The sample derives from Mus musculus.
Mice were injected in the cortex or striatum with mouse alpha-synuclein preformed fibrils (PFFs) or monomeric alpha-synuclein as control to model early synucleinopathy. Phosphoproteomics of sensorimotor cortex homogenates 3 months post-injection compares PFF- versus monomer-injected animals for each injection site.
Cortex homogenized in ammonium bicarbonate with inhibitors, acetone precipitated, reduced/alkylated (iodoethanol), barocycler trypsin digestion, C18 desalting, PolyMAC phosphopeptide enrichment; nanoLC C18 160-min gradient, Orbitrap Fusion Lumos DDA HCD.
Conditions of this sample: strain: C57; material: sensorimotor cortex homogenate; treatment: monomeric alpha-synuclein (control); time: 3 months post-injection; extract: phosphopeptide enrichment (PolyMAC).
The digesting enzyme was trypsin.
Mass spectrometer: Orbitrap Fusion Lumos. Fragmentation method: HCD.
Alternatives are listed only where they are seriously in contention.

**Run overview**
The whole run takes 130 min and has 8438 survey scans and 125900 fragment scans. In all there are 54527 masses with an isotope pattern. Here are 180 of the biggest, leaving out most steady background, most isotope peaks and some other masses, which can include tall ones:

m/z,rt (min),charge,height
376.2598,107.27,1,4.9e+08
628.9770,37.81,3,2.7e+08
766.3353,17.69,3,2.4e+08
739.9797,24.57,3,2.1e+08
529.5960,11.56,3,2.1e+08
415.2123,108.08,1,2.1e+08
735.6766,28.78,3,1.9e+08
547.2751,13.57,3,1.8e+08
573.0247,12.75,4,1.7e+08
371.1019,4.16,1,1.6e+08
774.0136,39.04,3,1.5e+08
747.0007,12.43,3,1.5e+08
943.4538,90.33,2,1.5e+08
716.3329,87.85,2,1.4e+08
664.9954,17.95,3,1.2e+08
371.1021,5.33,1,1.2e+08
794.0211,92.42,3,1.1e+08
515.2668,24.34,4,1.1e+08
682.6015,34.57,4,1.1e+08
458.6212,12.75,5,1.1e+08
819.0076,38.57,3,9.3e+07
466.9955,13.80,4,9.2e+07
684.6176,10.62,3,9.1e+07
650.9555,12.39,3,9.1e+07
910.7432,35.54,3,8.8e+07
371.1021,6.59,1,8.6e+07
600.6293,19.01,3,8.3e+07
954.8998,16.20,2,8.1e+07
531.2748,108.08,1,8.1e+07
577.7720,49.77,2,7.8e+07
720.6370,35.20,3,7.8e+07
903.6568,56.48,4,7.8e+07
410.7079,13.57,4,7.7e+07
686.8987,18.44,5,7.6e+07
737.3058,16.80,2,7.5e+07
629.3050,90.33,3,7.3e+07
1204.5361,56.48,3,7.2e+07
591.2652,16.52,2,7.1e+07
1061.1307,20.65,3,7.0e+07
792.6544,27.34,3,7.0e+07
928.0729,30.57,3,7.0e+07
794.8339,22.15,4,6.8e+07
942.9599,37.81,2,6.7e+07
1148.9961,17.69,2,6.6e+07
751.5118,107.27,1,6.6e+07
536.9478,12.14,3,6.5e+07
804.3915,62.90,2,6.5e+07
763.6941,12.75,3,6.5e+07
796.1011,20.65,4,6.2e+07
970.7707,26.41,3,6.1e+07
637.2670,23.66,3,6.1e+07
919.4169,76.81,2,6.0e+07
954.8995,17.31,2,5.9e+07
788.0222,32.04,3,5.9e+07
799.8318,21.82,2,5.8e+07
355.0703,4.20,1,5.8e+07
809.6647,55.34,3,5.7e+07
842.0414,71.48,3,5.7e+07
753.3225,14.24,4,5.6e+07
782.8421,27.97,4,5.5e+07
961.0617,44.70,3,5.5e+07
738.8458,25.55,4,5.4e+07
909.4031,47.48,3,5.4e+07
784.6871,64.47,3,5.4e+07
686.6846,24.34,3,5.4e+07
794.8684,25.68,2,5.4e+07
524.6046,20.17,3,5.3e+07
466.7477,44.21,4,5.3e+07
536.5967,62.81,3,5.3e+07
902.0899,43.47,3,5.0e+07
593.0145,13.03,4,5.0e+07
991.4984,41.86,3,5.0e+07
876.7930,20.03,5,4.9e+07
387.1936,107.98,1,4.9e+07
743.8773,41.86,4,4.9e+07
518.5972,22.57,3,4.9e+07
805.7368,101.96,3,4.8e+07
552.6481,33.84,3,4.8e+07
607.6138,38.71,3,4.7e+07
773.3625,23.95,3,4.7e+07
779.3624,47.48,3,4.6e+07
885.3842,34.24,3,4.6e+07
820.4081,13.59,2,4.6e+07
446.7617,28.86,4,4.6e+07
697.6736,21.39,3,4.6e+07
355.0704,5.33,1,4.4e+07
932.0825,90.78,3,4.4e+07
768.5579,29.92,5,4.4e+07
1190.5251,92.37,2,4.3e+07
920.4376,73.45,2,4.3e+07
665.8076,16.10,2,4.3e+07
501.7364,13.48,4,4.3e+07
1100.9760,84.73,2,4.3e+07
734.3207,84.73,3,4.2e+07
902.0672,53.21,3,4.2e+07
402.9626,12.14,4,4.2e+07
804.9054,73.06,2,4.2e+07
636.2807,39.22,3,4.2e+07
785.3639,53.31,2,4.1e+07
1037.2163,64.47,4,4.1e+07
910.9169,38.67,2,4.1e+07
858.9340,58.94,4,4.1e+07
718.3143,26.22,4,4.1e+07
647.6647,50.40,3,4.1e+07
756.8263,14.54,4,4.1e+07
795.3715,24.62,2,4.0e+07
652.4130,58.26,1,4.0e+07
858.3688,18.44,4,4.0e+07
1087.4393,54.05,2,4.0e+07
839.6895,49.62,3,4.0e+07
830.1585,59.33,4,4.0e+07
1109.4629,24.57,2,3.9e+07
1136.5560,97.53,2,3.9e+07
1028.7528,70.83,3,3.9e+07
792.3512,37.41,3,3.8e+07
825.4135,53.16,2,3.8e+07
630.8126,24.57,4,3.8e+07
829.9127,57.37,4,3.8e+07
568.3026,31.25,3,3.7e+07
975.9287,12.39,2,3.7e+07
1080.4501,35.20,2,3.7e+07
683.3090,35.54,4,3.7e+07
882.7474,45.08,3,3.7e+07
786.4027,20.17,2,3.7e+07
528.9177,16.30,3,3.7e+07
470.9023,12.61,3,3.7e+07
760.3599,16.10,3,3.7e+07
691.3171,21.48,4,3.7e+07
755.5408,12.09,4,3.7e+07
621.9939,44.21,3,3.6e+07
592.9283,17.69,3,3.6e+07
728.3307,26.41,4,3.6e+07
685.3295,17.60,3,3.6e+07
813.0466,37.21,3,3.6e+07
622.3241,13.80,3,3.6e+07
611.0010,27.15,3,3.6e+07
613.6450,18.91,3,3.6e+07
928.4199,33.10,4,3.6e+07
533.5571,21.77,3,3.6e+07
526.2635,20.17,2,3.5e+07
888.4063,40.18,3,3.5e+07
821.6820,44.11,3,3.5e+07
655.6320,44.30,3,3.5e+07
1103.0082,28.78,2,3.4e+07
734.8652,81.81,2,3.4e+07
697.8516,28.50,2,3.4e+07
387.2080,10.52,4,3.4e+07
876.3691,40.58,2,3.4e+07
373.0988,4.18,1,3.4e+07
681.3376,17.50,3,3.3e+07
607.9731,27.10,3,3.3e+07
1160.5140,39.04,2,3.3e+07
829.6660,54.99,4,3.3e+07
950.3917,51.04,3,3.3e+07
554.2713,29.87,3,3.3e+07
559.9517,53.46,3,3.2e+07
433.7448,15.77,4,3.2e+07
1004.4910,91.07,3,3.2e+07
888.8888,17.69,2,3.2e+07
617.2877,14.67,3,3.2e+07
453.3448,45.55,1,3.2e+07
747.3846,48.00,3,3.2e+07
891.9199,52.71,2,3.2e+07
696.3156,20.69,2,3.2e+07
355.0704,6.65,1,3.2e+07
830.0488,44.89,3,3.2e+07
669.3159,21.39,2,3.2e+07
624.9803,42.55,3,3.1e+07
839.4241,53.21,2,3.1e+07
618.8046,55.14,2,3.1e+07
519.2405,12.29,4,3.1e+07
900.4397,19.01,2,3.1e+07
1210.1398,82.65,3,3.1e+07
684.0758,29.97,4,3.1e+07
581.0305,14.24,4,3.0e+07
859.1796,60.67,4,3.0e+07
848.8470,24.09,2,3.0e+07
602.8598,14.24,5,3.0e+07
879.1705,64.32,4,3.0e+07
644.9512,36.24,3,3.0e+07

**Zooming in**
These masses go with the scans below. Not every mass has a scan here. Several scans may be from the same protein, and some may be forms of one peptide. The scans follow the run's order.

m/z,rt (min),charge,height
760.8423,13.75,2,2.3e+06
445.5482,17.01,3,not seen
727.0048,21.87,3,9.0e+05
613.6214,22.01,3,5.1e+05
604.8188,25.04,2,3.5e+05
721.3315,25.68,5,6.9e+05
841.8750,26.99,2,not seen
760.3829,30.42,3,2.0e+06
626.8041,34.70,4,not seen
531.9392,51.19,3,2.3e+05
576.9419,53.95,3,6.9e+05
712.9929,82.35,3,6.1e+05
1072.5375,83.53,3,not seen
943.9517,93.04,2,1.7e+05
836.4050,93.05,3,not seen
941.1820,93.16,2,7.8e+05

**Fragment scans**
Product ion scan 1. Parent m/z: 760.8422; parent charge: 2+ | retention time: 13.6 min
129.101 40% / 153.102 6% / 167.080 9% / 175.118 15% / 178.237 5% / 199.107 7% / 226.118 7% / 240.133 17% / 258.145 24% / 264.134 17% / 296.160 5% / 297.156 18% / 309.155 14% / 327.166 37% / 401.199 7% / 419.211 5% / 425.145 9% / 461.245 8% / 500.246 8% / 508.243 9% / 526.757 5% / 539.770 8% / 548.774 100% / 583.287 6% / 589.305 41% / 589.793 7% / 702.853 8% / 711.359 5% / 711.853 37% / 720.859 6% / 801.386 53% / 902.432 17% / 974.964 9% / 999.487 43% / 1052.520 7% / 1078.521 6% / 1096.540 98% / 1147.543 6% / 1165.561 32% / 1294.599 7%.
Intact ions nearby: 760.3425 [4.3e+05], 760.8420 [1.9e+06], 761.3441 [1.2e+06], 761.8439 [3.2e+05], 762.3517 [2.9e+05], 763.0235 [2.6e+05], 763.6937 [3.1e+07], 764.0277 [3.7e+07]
Fragment assignments: y1 +R at 175.118 | y5 at 461.245 | y6 +Q at 589.305 | y8 +PD at 801.386 | y8++ at 401.199 | y9 +T at 902.432 | y10 +P at 999.487 | y10++ at 500.246 | y11 +P at 1096.540 | y11++ at 548.774 | b2 +KE at 258.145 | b3 +S(ph) at 425.145 | y11-H2O at 1078.521 | y11-H2O++ at 539.770 | y12-H3PO4 at 1165.561 | y12-H3PO4++ at 583.287 | y13-H3PO4 at 1294.599 | b2-H2O at 240.133 | b3-H3PO4 at 327.166 | precursor-H3PO4++ at 711.853 | int. PT at 199.107 | int. PPT at 296.160 | int. PPTPD at 508.243
Peptide candidates:
#1 KES(ph)PPTPDQGAASR (secure)
Source protein: Serine/threonine-protein kinase PAK 5 (Pak5, Q8C015)

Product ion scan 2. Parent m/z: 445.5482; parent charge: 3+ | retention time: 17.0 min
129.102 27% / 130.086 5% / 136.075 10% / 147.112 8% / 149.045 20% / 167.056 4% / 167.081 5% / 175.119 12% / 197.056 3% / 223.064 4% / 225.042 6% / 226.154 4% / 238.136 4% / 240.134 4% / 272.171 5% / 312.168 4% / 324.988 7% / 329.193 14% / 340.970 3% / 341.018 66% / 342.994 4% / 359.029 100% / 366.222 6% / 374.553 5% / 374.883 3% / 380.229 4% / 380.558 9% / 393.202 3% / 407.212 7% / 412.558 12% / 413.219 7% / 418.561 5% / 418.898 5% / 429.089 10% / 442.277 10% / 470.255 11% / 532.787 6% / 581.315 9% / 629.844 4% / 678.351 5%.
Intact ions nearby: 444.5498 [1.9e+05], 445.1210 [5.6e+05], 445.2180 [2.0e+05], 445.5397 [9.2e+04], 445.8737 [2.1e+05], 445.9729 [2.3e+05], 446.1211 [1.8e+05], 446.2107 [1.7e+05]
Fragment assignments: y1 +R at 175.119 | y2 +P at 272.171 | y3 +G at 329.193 | y4 +L at 442.277 | b3-H2O at 312.168
Peptide candidates:
#1 KNSPGNGS(ph)ALGPR (uncertain)
#2 KNS(ph)PGNGSALGPR (outside chance)
The fragments leave the site open.
Source protein: Traf2 and NCK-interacting protein kinase (Tnik, P83510), if the peptide is right

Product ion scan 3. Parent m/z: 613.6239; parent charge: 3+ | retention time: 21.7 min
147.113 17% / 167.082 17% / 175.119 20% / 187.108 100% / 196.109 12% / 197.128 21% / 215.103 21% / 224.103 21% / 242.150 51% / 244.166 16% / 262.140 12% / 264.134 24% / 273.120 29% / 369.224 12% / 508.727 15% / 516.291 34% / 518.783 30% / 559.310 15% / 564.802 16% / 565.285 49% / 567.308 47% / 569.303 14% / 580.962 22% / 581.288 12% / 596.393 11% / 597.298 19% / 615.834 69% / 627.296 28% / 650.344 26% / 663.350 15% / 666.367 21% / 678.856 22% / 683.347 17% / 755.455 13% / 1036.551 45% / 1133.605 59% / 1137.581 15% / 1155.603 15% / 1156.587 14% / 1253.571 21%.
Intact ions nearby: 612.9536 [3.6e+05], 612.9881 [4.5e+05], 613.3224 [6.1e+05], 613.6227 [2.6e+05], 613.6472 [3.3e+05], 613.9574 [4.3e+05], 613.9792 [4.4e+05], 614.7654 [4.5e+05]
Fragment assignments: y1 +K at 147.113 | y2 +D at 262.140 | y5 +PTV at 559.310 | y12 at 1253.571 | y12++ at 627.296 | b2 +DV at 215.103 | y12-H3PO4 at 1155.603 | a2 at 187.108 | precursor-H3PO4+++ at 580.962 | int. SGQ at 273.120
Peptide candidates:
#1 DVSGQVPSAGKSS(ph)PTVDK (favoured)
#2 DVSGQVPSAGKS(ph)SPTVDK (outside chance)
The fragments leave the site open.
Source protein: Chloride channel CLIC-like protein 1 (Clcc1, Q99LI2)

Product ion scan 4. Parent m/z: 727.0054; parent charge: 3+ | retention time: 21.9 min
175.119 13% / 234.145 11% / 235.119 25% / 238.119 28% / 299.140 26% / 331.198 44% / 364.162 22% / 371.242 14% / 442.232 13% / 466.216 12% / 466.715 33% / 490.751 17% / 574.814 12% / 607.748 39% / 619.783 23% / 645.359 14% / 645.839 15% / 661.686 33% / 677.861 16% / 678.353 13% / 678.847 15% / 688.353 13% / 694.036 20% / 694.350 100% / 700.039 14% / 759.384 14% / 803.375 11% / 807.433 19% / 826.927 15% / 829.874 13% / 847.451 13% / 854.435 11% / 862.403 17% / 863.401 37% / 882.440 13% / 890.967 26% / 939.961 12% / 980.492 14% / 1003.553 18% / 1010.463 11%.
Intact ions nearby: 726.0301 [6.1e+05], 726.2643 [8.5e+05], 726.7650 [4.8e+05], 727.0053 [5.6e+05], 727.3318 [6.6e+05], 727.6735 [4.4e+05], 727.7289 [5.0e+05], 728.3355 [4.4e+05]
Fragment assignments: y2 +SK at 234.145 | y3 +P at 331.198 | y6 +PHE at 694.350 | y7 +L at 807.433 | y9 +PV at 1003.553 | y4-H2O at 442.232 | int. PHE at 364.162
Peptide candidates:
#1 VRANSKS(ph)EGS(ph)PVLPHEPSK (uncertain)
#2 VRANS(ph)KSEGS(ph)PVLPHEPSK (uncertain)
The fragments leave the site open.
Source protein: Traf2 and NCK-interacting protein kinase (Tnik, P83510)

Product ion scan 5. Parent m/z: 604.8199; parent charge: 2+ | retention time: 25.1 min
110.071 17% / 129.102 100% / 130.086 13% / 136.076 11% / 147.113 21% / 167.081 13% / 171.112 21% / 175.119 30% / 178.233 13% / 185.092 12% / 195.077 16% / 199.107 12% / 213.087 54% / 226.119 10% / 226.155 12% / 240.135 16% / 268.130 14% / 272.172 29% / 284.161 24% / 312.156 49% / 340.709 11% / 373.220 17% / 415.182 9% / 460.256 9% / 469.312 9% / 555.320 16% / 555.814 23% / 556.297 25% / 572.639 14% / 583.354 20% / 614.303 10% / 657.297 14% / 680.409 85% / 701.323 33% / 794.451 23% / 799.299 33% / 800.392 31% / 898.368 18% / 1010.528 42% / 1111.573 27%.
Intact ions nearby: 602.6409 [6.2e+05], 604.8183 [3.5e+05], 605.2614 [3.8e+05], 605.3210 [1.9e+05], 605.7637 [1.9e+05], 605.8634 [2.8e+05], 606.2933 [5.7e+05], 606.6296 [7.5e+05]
Fragment assignments: y1 +R at 175.119 | y3 +PT at 373.220 | y5 +PL at 583.354 | y6 +P at 680.409 | y6++ at 340.709 | y7 +N at 794.451 | y9 +SE at 1010.528 | y10 +T at 1111.573 | b2 +PT at 199.107 | b4 +SE at 415.182 | b3-H2O at 268.130 | a2 at 171.112
Peptide candidates:
#1 PTSENPPLPTR (secure)
Source protein: Traf2 and NCK-interacting protein kinase (Tnik, P83510)

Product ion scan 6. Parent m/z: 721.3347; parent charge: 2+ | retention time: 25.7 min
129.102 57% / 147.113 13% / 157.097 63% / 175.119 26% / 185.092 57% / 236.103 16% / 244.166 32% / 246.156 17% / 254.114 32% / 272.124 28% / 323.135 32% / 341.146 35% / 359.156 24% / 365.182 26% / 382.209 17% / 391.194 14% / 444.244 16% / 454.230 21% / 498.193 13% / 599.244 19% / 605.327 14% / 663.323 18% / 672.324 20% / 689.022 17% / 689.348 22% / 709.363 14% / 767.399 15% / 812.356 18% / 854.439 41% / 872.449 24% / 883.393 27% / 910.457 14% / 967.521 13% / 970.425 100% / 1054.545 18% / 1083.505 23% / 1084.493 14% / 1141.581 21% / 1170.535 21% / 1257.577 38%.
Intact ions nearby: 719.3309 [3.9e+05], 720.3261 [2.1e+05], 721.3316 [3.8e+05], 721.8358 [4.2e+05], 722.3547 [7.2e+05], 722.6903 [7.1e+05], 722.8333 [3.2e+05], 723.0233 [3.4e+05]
Fragment assignments: y1 +K at 147.113 | y2 +P at 244.166 | y4 +SS(ph) at 498.193 | y5 +T at 599.244 | y7 +NV at 812.356 | y8 +A at 883.393 | y9 +S at 970.425 | y10 +L at 1083.505 | y11 +S at 1170.535 | y12 +S at 1257.577 | b2 +SP at 185.092 | b3 +S at 272.124 | b4 +S at 359.156 | y1-H2O at 129.102 | y9-H3PO4 at 872.449 | b3-H2O at 254.114 | b4-H2O at 341.146 | b5-H2O at 454.230 | a2 at 157.097
Peptide candidates:
#1 SPSSLSANVTSS(ph)PK (favoured)
#2 SPSSLSANVTS(ph)SPK (outside chance)
The fragments leave the site open.
Source protein: Ubiquitin carboxyl-terminal hydrolase 32 (Usp32, F8VPZ3)

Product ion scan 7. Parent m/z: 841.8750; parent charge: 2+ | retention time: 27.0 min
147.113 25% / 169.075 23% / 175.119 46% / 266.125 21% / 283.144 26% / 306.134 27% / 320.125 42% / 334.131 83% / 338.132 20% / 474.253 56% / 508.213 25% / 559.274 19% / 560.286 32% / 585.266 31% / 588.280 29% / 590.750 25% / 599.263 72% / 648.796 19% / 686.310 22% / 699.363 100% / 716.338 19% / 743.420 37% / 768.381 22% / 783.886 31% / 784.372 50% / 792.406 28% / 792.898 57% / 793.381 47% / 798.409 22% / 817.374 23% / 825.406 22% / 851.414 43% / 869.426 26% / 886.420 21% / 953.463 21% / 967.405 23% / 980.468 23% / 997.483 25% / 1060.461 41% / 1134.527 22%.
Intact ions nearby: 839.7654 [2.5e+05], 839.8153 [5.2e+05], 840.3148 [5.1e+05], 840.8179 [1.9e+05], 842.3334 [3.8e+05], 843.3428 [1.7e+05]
Fragment assignments: y1 +R at 175.119 | y4 +PAM at 474.253 | y6 +PQ at 699.363 | y8 +TS(ph) at 967.405 | b3 +SSY at 338.132 | b5 +LH at 588.280 | b6 +Q at 716.338 | b7 +T at 817.374 | y7-H3PO4 at 768.381 | y8-H3PO4 at 869.426 | y9-H3PO4 at 997.483 | b3-H2O at 320.125 | b8-H3PO4 at 886.420 | a5 at 560.286 | precursor-H3PO4++ at 792.898
Peptide candidates:
#1 SSYLHQTS(ph)PQPAMR (probable)
Source protein: Serine/threonine-protein kinase PAK 5 (Pak5, Q8C015)

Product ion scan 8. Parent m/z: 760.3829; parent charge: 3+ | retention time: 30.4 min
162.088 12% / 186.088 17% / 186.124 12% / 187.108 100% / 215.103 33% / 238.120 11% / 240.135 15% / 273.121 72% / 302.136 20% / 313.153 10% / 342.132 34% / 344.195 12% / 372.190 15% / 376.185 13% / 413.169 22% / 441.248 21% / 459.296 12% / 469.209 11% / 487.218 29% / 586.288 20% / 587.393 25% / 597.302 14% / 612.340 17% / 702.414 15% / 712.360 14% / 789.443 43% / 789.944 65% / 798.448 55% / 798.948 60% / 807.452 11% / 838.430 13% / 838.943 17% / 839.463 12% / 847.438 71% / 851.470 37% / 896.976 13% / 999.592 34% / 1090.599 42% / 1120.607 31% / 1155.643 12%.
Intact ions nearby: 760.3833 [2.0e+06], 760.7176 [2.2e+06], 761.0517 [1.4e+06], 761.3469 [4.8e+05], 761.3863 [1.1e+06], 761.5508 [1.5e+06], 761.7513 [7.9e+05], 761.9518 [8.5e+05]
Fragment assignments: y4 at 459.296 | y5 +K at 587.393 | y6 +D at 702.414 | y9 +PTV at 999.592 | y16++ at 847.438 | y17++ +V at 896.976 | b2 +DV at 215.103 | b3 +S at 302.136 | b5 +GQ at 487.218 | b6 +V at 586.288 | y11-H3PO4 at 1155.643 | y16-H3PO4++ at 798.448 | y16-H2O++ at 838.430 | b5-H2O at 469.209 | a2 at 187.108 | int. GQ at 186.088 | int. GK at 186.124 | int. SGQ at 273.121 | int. PSAG at 313.153 | int. SAGK at 344.195 | int. VSGQ at 372.190 | int. PSAGK at 441.248 | int. PTVDKA at 612.340 | y16-H3PO4++ isotope at 798.948
Peptide candidates:
#1 DVSGQVPSAGKSS(ph)PTVDKAQLK (favoured)
#2 DVSGQVPSAGKS(ph)SPTVDKAQLK (outside chance)
The fragments leave the site open.
Source protein: Chloride channel CLIC-like protein 1 (Clcc1, Q99LI2)

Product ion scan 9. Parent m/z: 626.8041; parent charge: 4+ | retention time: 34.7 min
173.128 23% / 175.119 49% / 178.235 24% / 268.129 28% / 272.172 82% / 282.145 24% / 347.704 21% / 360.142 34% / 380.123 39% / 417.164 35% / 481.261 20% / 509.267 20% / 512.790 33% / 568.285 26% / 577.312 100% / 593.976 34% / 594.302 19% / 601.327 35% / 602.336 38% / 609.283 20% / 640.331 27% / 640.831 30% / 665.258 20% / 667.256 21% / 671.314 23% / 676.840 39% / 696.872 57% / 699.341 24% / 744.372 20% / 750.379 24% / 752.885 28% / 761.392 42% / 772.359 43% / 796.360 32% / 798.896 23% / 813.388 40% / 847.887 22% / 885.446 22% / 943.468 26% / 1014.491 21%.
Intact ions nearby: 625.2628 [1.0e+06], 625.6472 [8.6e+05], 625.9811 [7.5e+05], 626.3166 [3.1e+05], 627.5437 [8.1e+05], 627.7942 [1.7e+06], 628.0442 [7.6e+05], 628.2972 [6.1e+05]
Fragment assignments: y1 +R at 175.119 | y9++ at 512.790 | b6 at 671.314 | b7 +T at 772.359 | b8 +L at 885.446 | b9 +E at 1014.491 | y12-H3PO4++ at 640.331 | y13-H3PO4++ at 696.872 | y14-H3PO4++ at 761.392 | a7 at 744.372 | y12-H3PO4++ isotope at 640.831
Peptide candidates:
#1 RQEGAETLELS(ph)ADGRPVTTHTR (uncertain)
#2 RQEGAETLELSADGRPVTT(ph)HTR (outside chance)
#3 RQEGAETLELSADGRPVT(ph)THTR (outside chance)
The fragments leave the site open.
Source protein: Vesicular glutamate transporter 1 (Slc17a7, Q3TXX4)

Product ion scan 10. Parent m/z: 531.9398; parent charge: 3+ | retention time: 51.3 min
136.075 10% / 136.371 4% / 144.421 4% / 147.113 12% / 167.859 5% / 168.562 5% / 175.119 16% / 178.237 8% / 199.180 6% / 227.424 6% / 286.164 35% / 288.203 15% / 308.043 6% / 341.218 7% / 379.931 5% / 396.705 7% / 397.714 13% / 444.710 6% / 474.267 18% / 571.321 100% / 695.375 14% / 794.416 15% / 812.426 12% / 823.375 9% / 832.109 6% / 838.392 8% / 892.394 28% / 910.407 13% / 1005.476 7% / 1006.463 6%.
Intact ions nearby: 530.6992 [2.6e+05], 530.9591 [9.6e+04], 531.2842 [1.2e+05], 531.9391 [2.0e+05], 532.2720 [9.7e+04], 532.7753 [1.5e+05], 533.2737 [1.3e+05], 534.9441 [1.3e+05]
Fragment assignments: y1 +R at 175.119 | y2 +L at 288.203 | y4 +GE at 474.267 | y5 +P at 571.321 | y5++ at 286.164 | b7 at 823.375 | b8 +S at 910.407 | b8-H3PO4 at 812.426 | b8-H2O at 892.394 | b9-H2O at 1005.476 | b9-NH3 at 1006.463 | a2 at 199.180
Peptide candidates:
#1 LLRSS(ph)ADSLPGELR (uncertain)
#2 LLRS(ph)SADSLPGELR (uncertain)
The fragments leave the site open.
Source protein: a variant or close relative of Nuclear receptor coactivator 5 (Ncoa5, Q91W39)

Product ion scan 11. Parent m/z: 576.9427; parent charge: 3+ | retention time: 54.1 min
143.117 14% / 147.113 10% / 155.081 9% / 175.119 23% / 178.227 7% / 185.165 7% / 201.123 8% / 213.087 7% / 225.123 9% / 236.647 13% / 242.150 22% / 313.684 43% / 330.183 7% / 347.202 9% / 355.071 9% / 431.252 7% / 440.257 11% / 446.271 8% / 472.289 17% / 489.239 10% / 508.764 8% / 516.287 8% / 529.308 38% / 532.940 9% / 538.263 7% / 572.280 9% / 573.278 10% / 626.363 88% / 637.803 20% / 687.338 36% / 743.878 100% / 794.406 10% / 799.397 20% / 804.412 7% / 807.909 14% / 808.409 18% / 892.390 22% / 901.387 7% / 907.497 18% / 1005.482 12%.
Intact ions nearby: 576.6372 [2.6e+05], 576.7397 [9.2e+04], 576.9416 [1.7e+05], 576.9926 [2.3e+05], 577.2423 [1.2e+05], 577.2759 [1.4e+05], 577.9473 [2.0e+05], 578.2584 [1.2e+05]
Fragment assignments: y1 +R at 175.119 | y4 +PIS at 472.289 | y4++ at 236.647 | y5 +G at 529.308 | y6 +P at 626.363 | y6++ at 313.684 | b8-H3PO4 at 892.390 | b9-H3PO4 at 1005.482
Peptide candidates:
#1 LLRS(ph)SADS(ph)LPGPISR (outside chance)
#2 LLRSS(ph)ADS(ph)LPGPISR (outside chance)
#3 LLRS(ph)S(ph)ADSLPGPISR (outside chance)
The fragments leave the site open.
Source protein: Nuclear receptor coactivator 5 (Ncoa5, Q91W39)

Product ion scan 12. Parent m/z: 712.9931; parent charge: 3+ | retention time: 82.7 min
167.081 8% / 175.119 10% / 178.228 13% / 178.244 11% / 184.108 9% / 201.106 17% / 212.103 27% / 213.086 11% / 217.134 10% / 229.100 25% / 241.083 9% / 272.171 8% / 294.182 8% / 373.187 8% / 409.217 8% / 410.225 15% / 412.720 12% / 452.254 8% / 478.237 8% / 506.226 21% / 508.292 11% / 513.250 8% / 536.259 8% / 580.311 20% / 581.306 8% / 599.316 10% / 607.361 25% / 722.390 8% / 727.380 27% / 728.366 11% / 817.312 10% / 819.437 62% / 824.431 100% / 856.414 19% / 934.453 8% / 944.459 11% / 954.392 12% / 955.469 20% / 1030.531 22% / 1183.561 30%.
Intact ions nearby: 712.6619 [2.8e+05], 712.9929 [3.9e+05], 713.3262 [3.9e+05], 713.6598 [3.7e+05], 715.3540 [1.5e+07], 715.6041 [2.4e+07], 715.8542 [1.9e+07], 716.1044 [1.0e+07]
Fragment assignments: y2 +FK at 294.182 | y4 +SA at 452.254 | y6 +GA at 580.311 | y7 +F at 727.380 | y8 +P at 824.431 | y8++ at 412.720 | y9 +M at 955.469 | y9++ at 478.237 | y11 +PM at 1183.561 | b9 at 954.392 | b7-H3PO4 at 599.316 | b9-H3PO4 at 856.414 | int. PM-CO at 201.106 | int. PM at 229.100 | int. PFGA at 373.187
Peptide candidates:
#1 S(ph)KSGSGLQEPMMPFGASAFK (uncertain)
#2 SKSGS(ph)GLQEPMMPFGASAFK (outside chance)
#3 SKS(ph)GSGLQEPMMPFGASAFK (outside chance)
The fragments leave the site open.
Source protein: Serine/threonine-protein kinase PAK 5 (Pak5, Q8C015)

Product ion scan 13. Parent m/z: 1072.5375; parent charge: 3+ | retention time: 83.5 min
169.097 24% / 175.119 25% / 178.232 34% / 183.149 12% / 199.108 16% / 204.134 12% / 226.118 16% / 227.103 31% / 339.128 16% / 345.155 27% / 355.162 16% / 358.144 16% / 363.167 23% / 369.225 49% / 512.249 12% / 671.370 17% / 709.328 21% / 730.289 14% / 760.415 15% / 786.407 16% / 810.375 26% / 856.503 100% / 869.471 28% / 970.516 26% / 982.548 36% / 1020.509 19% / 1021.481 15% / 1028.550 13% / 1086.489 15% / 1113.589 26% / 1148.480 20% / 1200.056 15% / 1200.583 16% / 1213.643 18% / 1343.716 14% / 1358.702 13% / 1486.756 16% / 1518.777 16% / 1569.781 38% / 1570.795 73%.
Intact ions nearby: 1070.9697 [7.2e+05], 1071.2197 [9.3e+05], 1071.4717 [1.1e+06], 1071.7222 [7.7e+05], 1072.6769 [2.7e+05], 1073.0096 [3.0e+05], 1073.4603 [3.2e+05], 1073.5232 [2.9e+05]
Fragment assignments: y2 +GK at 204.134 | y6 at 671.370 | y8 +PT at 869.471 | y9 +T at 970.516 | b7 at 709.328 | b7++ at 355.162 | b8 +T at 810.375 | b10 +PL at 1020.509 | y15-H3PO4 at 1518.777 | y30-NH3++ at 1570.795 | b12-H2O at 1200.583
Peptide candidates:
#1 GDLSQHATPLPTPAVLPGDS(ph)PITPTPEQIGK via the M+1 peak (favoured)
#2 GDLSQHATPLPT(ph)PAVLPGDSPITPTPEQIGK via the M+1 peak (outside chance)
The fragments leave the site open.
Source protein: Target of Myb1 membrane trafficking protein (Tom1, O88746)

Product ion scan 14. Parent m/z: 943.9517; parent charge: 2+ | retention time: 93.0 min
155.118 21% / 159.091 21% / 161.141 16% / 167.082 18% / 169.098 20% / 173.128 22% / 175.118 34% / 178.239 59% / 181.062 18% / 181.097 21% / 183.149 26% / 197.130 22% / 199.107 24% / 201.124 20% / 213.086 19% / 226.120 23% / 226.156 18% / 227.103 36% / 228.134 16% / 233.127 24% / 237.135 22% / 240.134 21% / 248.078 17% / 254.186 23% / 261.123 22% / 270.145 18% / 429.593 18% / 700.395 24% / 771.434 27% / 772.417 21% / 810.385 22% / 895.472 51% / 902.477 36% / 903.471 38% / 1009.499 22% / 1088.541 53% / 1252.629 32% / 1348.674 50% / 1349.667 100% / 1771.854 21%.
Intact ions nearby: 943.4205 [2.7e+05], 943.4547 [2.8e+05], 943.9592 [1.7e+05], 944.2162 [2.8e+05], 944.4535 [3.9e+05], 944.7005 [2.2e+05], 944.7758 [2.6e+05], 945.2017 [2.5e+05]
Fragment assignments: y1 +R at 175.118 | y6 at 700.395 | y7 +A at 771.434 | y8 +M at 902.477 | y9 +W at 1088.541 | y11 +PY at 1348.674 | b2 +SL at 201.124 | a2 at 173.128 | imm W at 159.091 | y11 isotope at 1349.667
Peptide candidates:
#1 SLVGT(ph)PYWMAPEVISR via the M+1 peak (probable)
Source protein: Serine/threonine-protein kinase PAK 5 (Pak5, Q8C015) (or a close relative)

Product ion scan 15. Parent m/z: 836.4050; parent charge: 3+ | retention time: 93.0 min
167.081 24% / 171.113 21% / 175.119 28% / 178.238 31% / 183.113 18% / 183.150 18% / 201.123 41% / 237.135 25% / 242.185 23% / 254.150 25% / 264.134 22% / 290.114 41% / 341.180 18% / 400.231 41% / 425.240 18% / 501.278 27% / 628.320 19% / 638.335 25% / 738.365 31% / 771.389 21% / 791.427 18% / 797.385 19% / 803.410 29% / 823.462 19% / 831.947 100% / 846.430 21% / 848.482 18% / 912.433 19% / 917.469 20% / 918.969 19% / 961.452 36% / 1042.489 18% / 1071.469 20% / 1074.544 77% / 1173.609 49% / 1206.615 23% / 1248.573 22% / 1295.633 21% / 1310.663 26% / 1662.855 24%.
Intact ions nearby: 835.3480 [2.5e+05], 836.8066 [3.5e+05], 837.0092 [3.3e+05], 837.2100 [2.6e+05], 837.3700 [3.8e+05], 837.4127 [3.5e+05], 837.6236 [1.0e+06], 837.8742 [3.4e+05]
Fragment assignments: y1 +R at 175.119 | y3 +PQ at 400.231 | y4 +T at 501.278 | y5 +H at 638.335 | y7 +PI at 848.482 | b7 at 803.410
Peptide candidates:
#1 KGLEFPMTDLDMLS(ph)PIHTPQR via the M+1 peak (probable)
#2 KGLEFPMT(ph)DLDMLSPIHTPQR via the M+1 peak (outside chance)
The fragments leave the site open.
Source protein: Target of Myb1 membrane trafficking protein (Tom1, O88746)

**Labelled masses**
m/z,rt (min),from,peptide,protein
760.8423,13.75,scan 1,KES(ph)PPTPDQGAASR,Pak5
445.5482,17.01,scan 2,KNSPGNGS(ph)ALGPR (only a guess),"Tnik, if the peptide is right"
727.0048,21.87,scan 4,VRANSKS(ph)EGS(ph)PVLPHEPSK (site uncertain),Tnik
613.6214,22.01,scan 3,DVSGQVPSAGKSS(ph)PTVDK (site uncertain),Clcc1
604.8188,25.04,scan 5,PTSENPPLPTR,Tnik
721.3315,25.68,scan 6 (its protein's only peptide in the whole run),SPSSLSANVTSS(ph)PK (site uncertain),Usp32 (rests on one peptide)
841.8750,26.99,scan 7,SSYLHQTS(ph)PQPAMR,Pak5
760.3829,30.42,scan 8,DVSGQVPSAGKSS(ph)PTVDKAQLK (site uncertain),Clcc1
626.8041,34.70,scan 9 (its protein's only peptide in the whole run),RQEGAETLELS(ph)ADGRPVTTHTR (site uncertain),Slc17a7 (rests on one peptide)
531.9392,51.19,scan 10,LLRSS(ph)ADSLPGELR (site uncertain),a variant or close relative of Ncoa5
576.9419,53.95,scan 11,LLRS(ph)SADS(ph)LPGPISR (site uncertain),Ncoa5
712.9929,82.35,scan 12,S(ph)KSGSGLQEPMMPFGASAFK (site uncertain),Pak5
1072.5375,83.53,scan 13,GDLSQHATPLPTPAVLPGDS(ph)PITPTPEQIGK via the M+1 peak (site uncertain),Tom1
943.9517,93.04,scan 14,SLVGT(ph)PYWMAPEVISR via the M+1 peak,Pak5 (or a close relative)
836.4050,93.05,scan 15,KGLEFPMTDLDMLS(ph)PIHTPQR via the M+1 peak (site uncertain),Tom1
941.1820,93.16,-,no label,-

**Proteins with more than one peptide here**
- Scans 1, 7, 12 and 14: 4 peptides of Serine/threonine-protein kinase PAK 5 (Pak5, Q8C015). These scans cover residues 102-115, 270-283, 286-305 and 602-617 of its 719 residues. 1 of the peptides could also come from a close relative.
- Scans 3 and 8: 2 peptides of Chloride channel CLIC-like protein 1 (Clcc1, Q99LI2). These scans cover residues 486-507 of its 539 residues.
- Scans 4 and 5: 2 peptides of Traf2 and NCK-interacting protein kinase (Tnik, P83510). These scans cover residues 613-623 and 731-749 of its 1323 residues. Scan 2 may belong here too.
- Scans 10 and 11: 2 peptides of Nuclear receptor coactivator 5 (Ncoa5, Q91W39) or of its close relatives.
- Scans 13 and 15: 2 peptides of Target of Myb1 membrane trafficking protein (Tom1, O88746). These scans cover residues 147-167 and 189-219 of its 492 residues.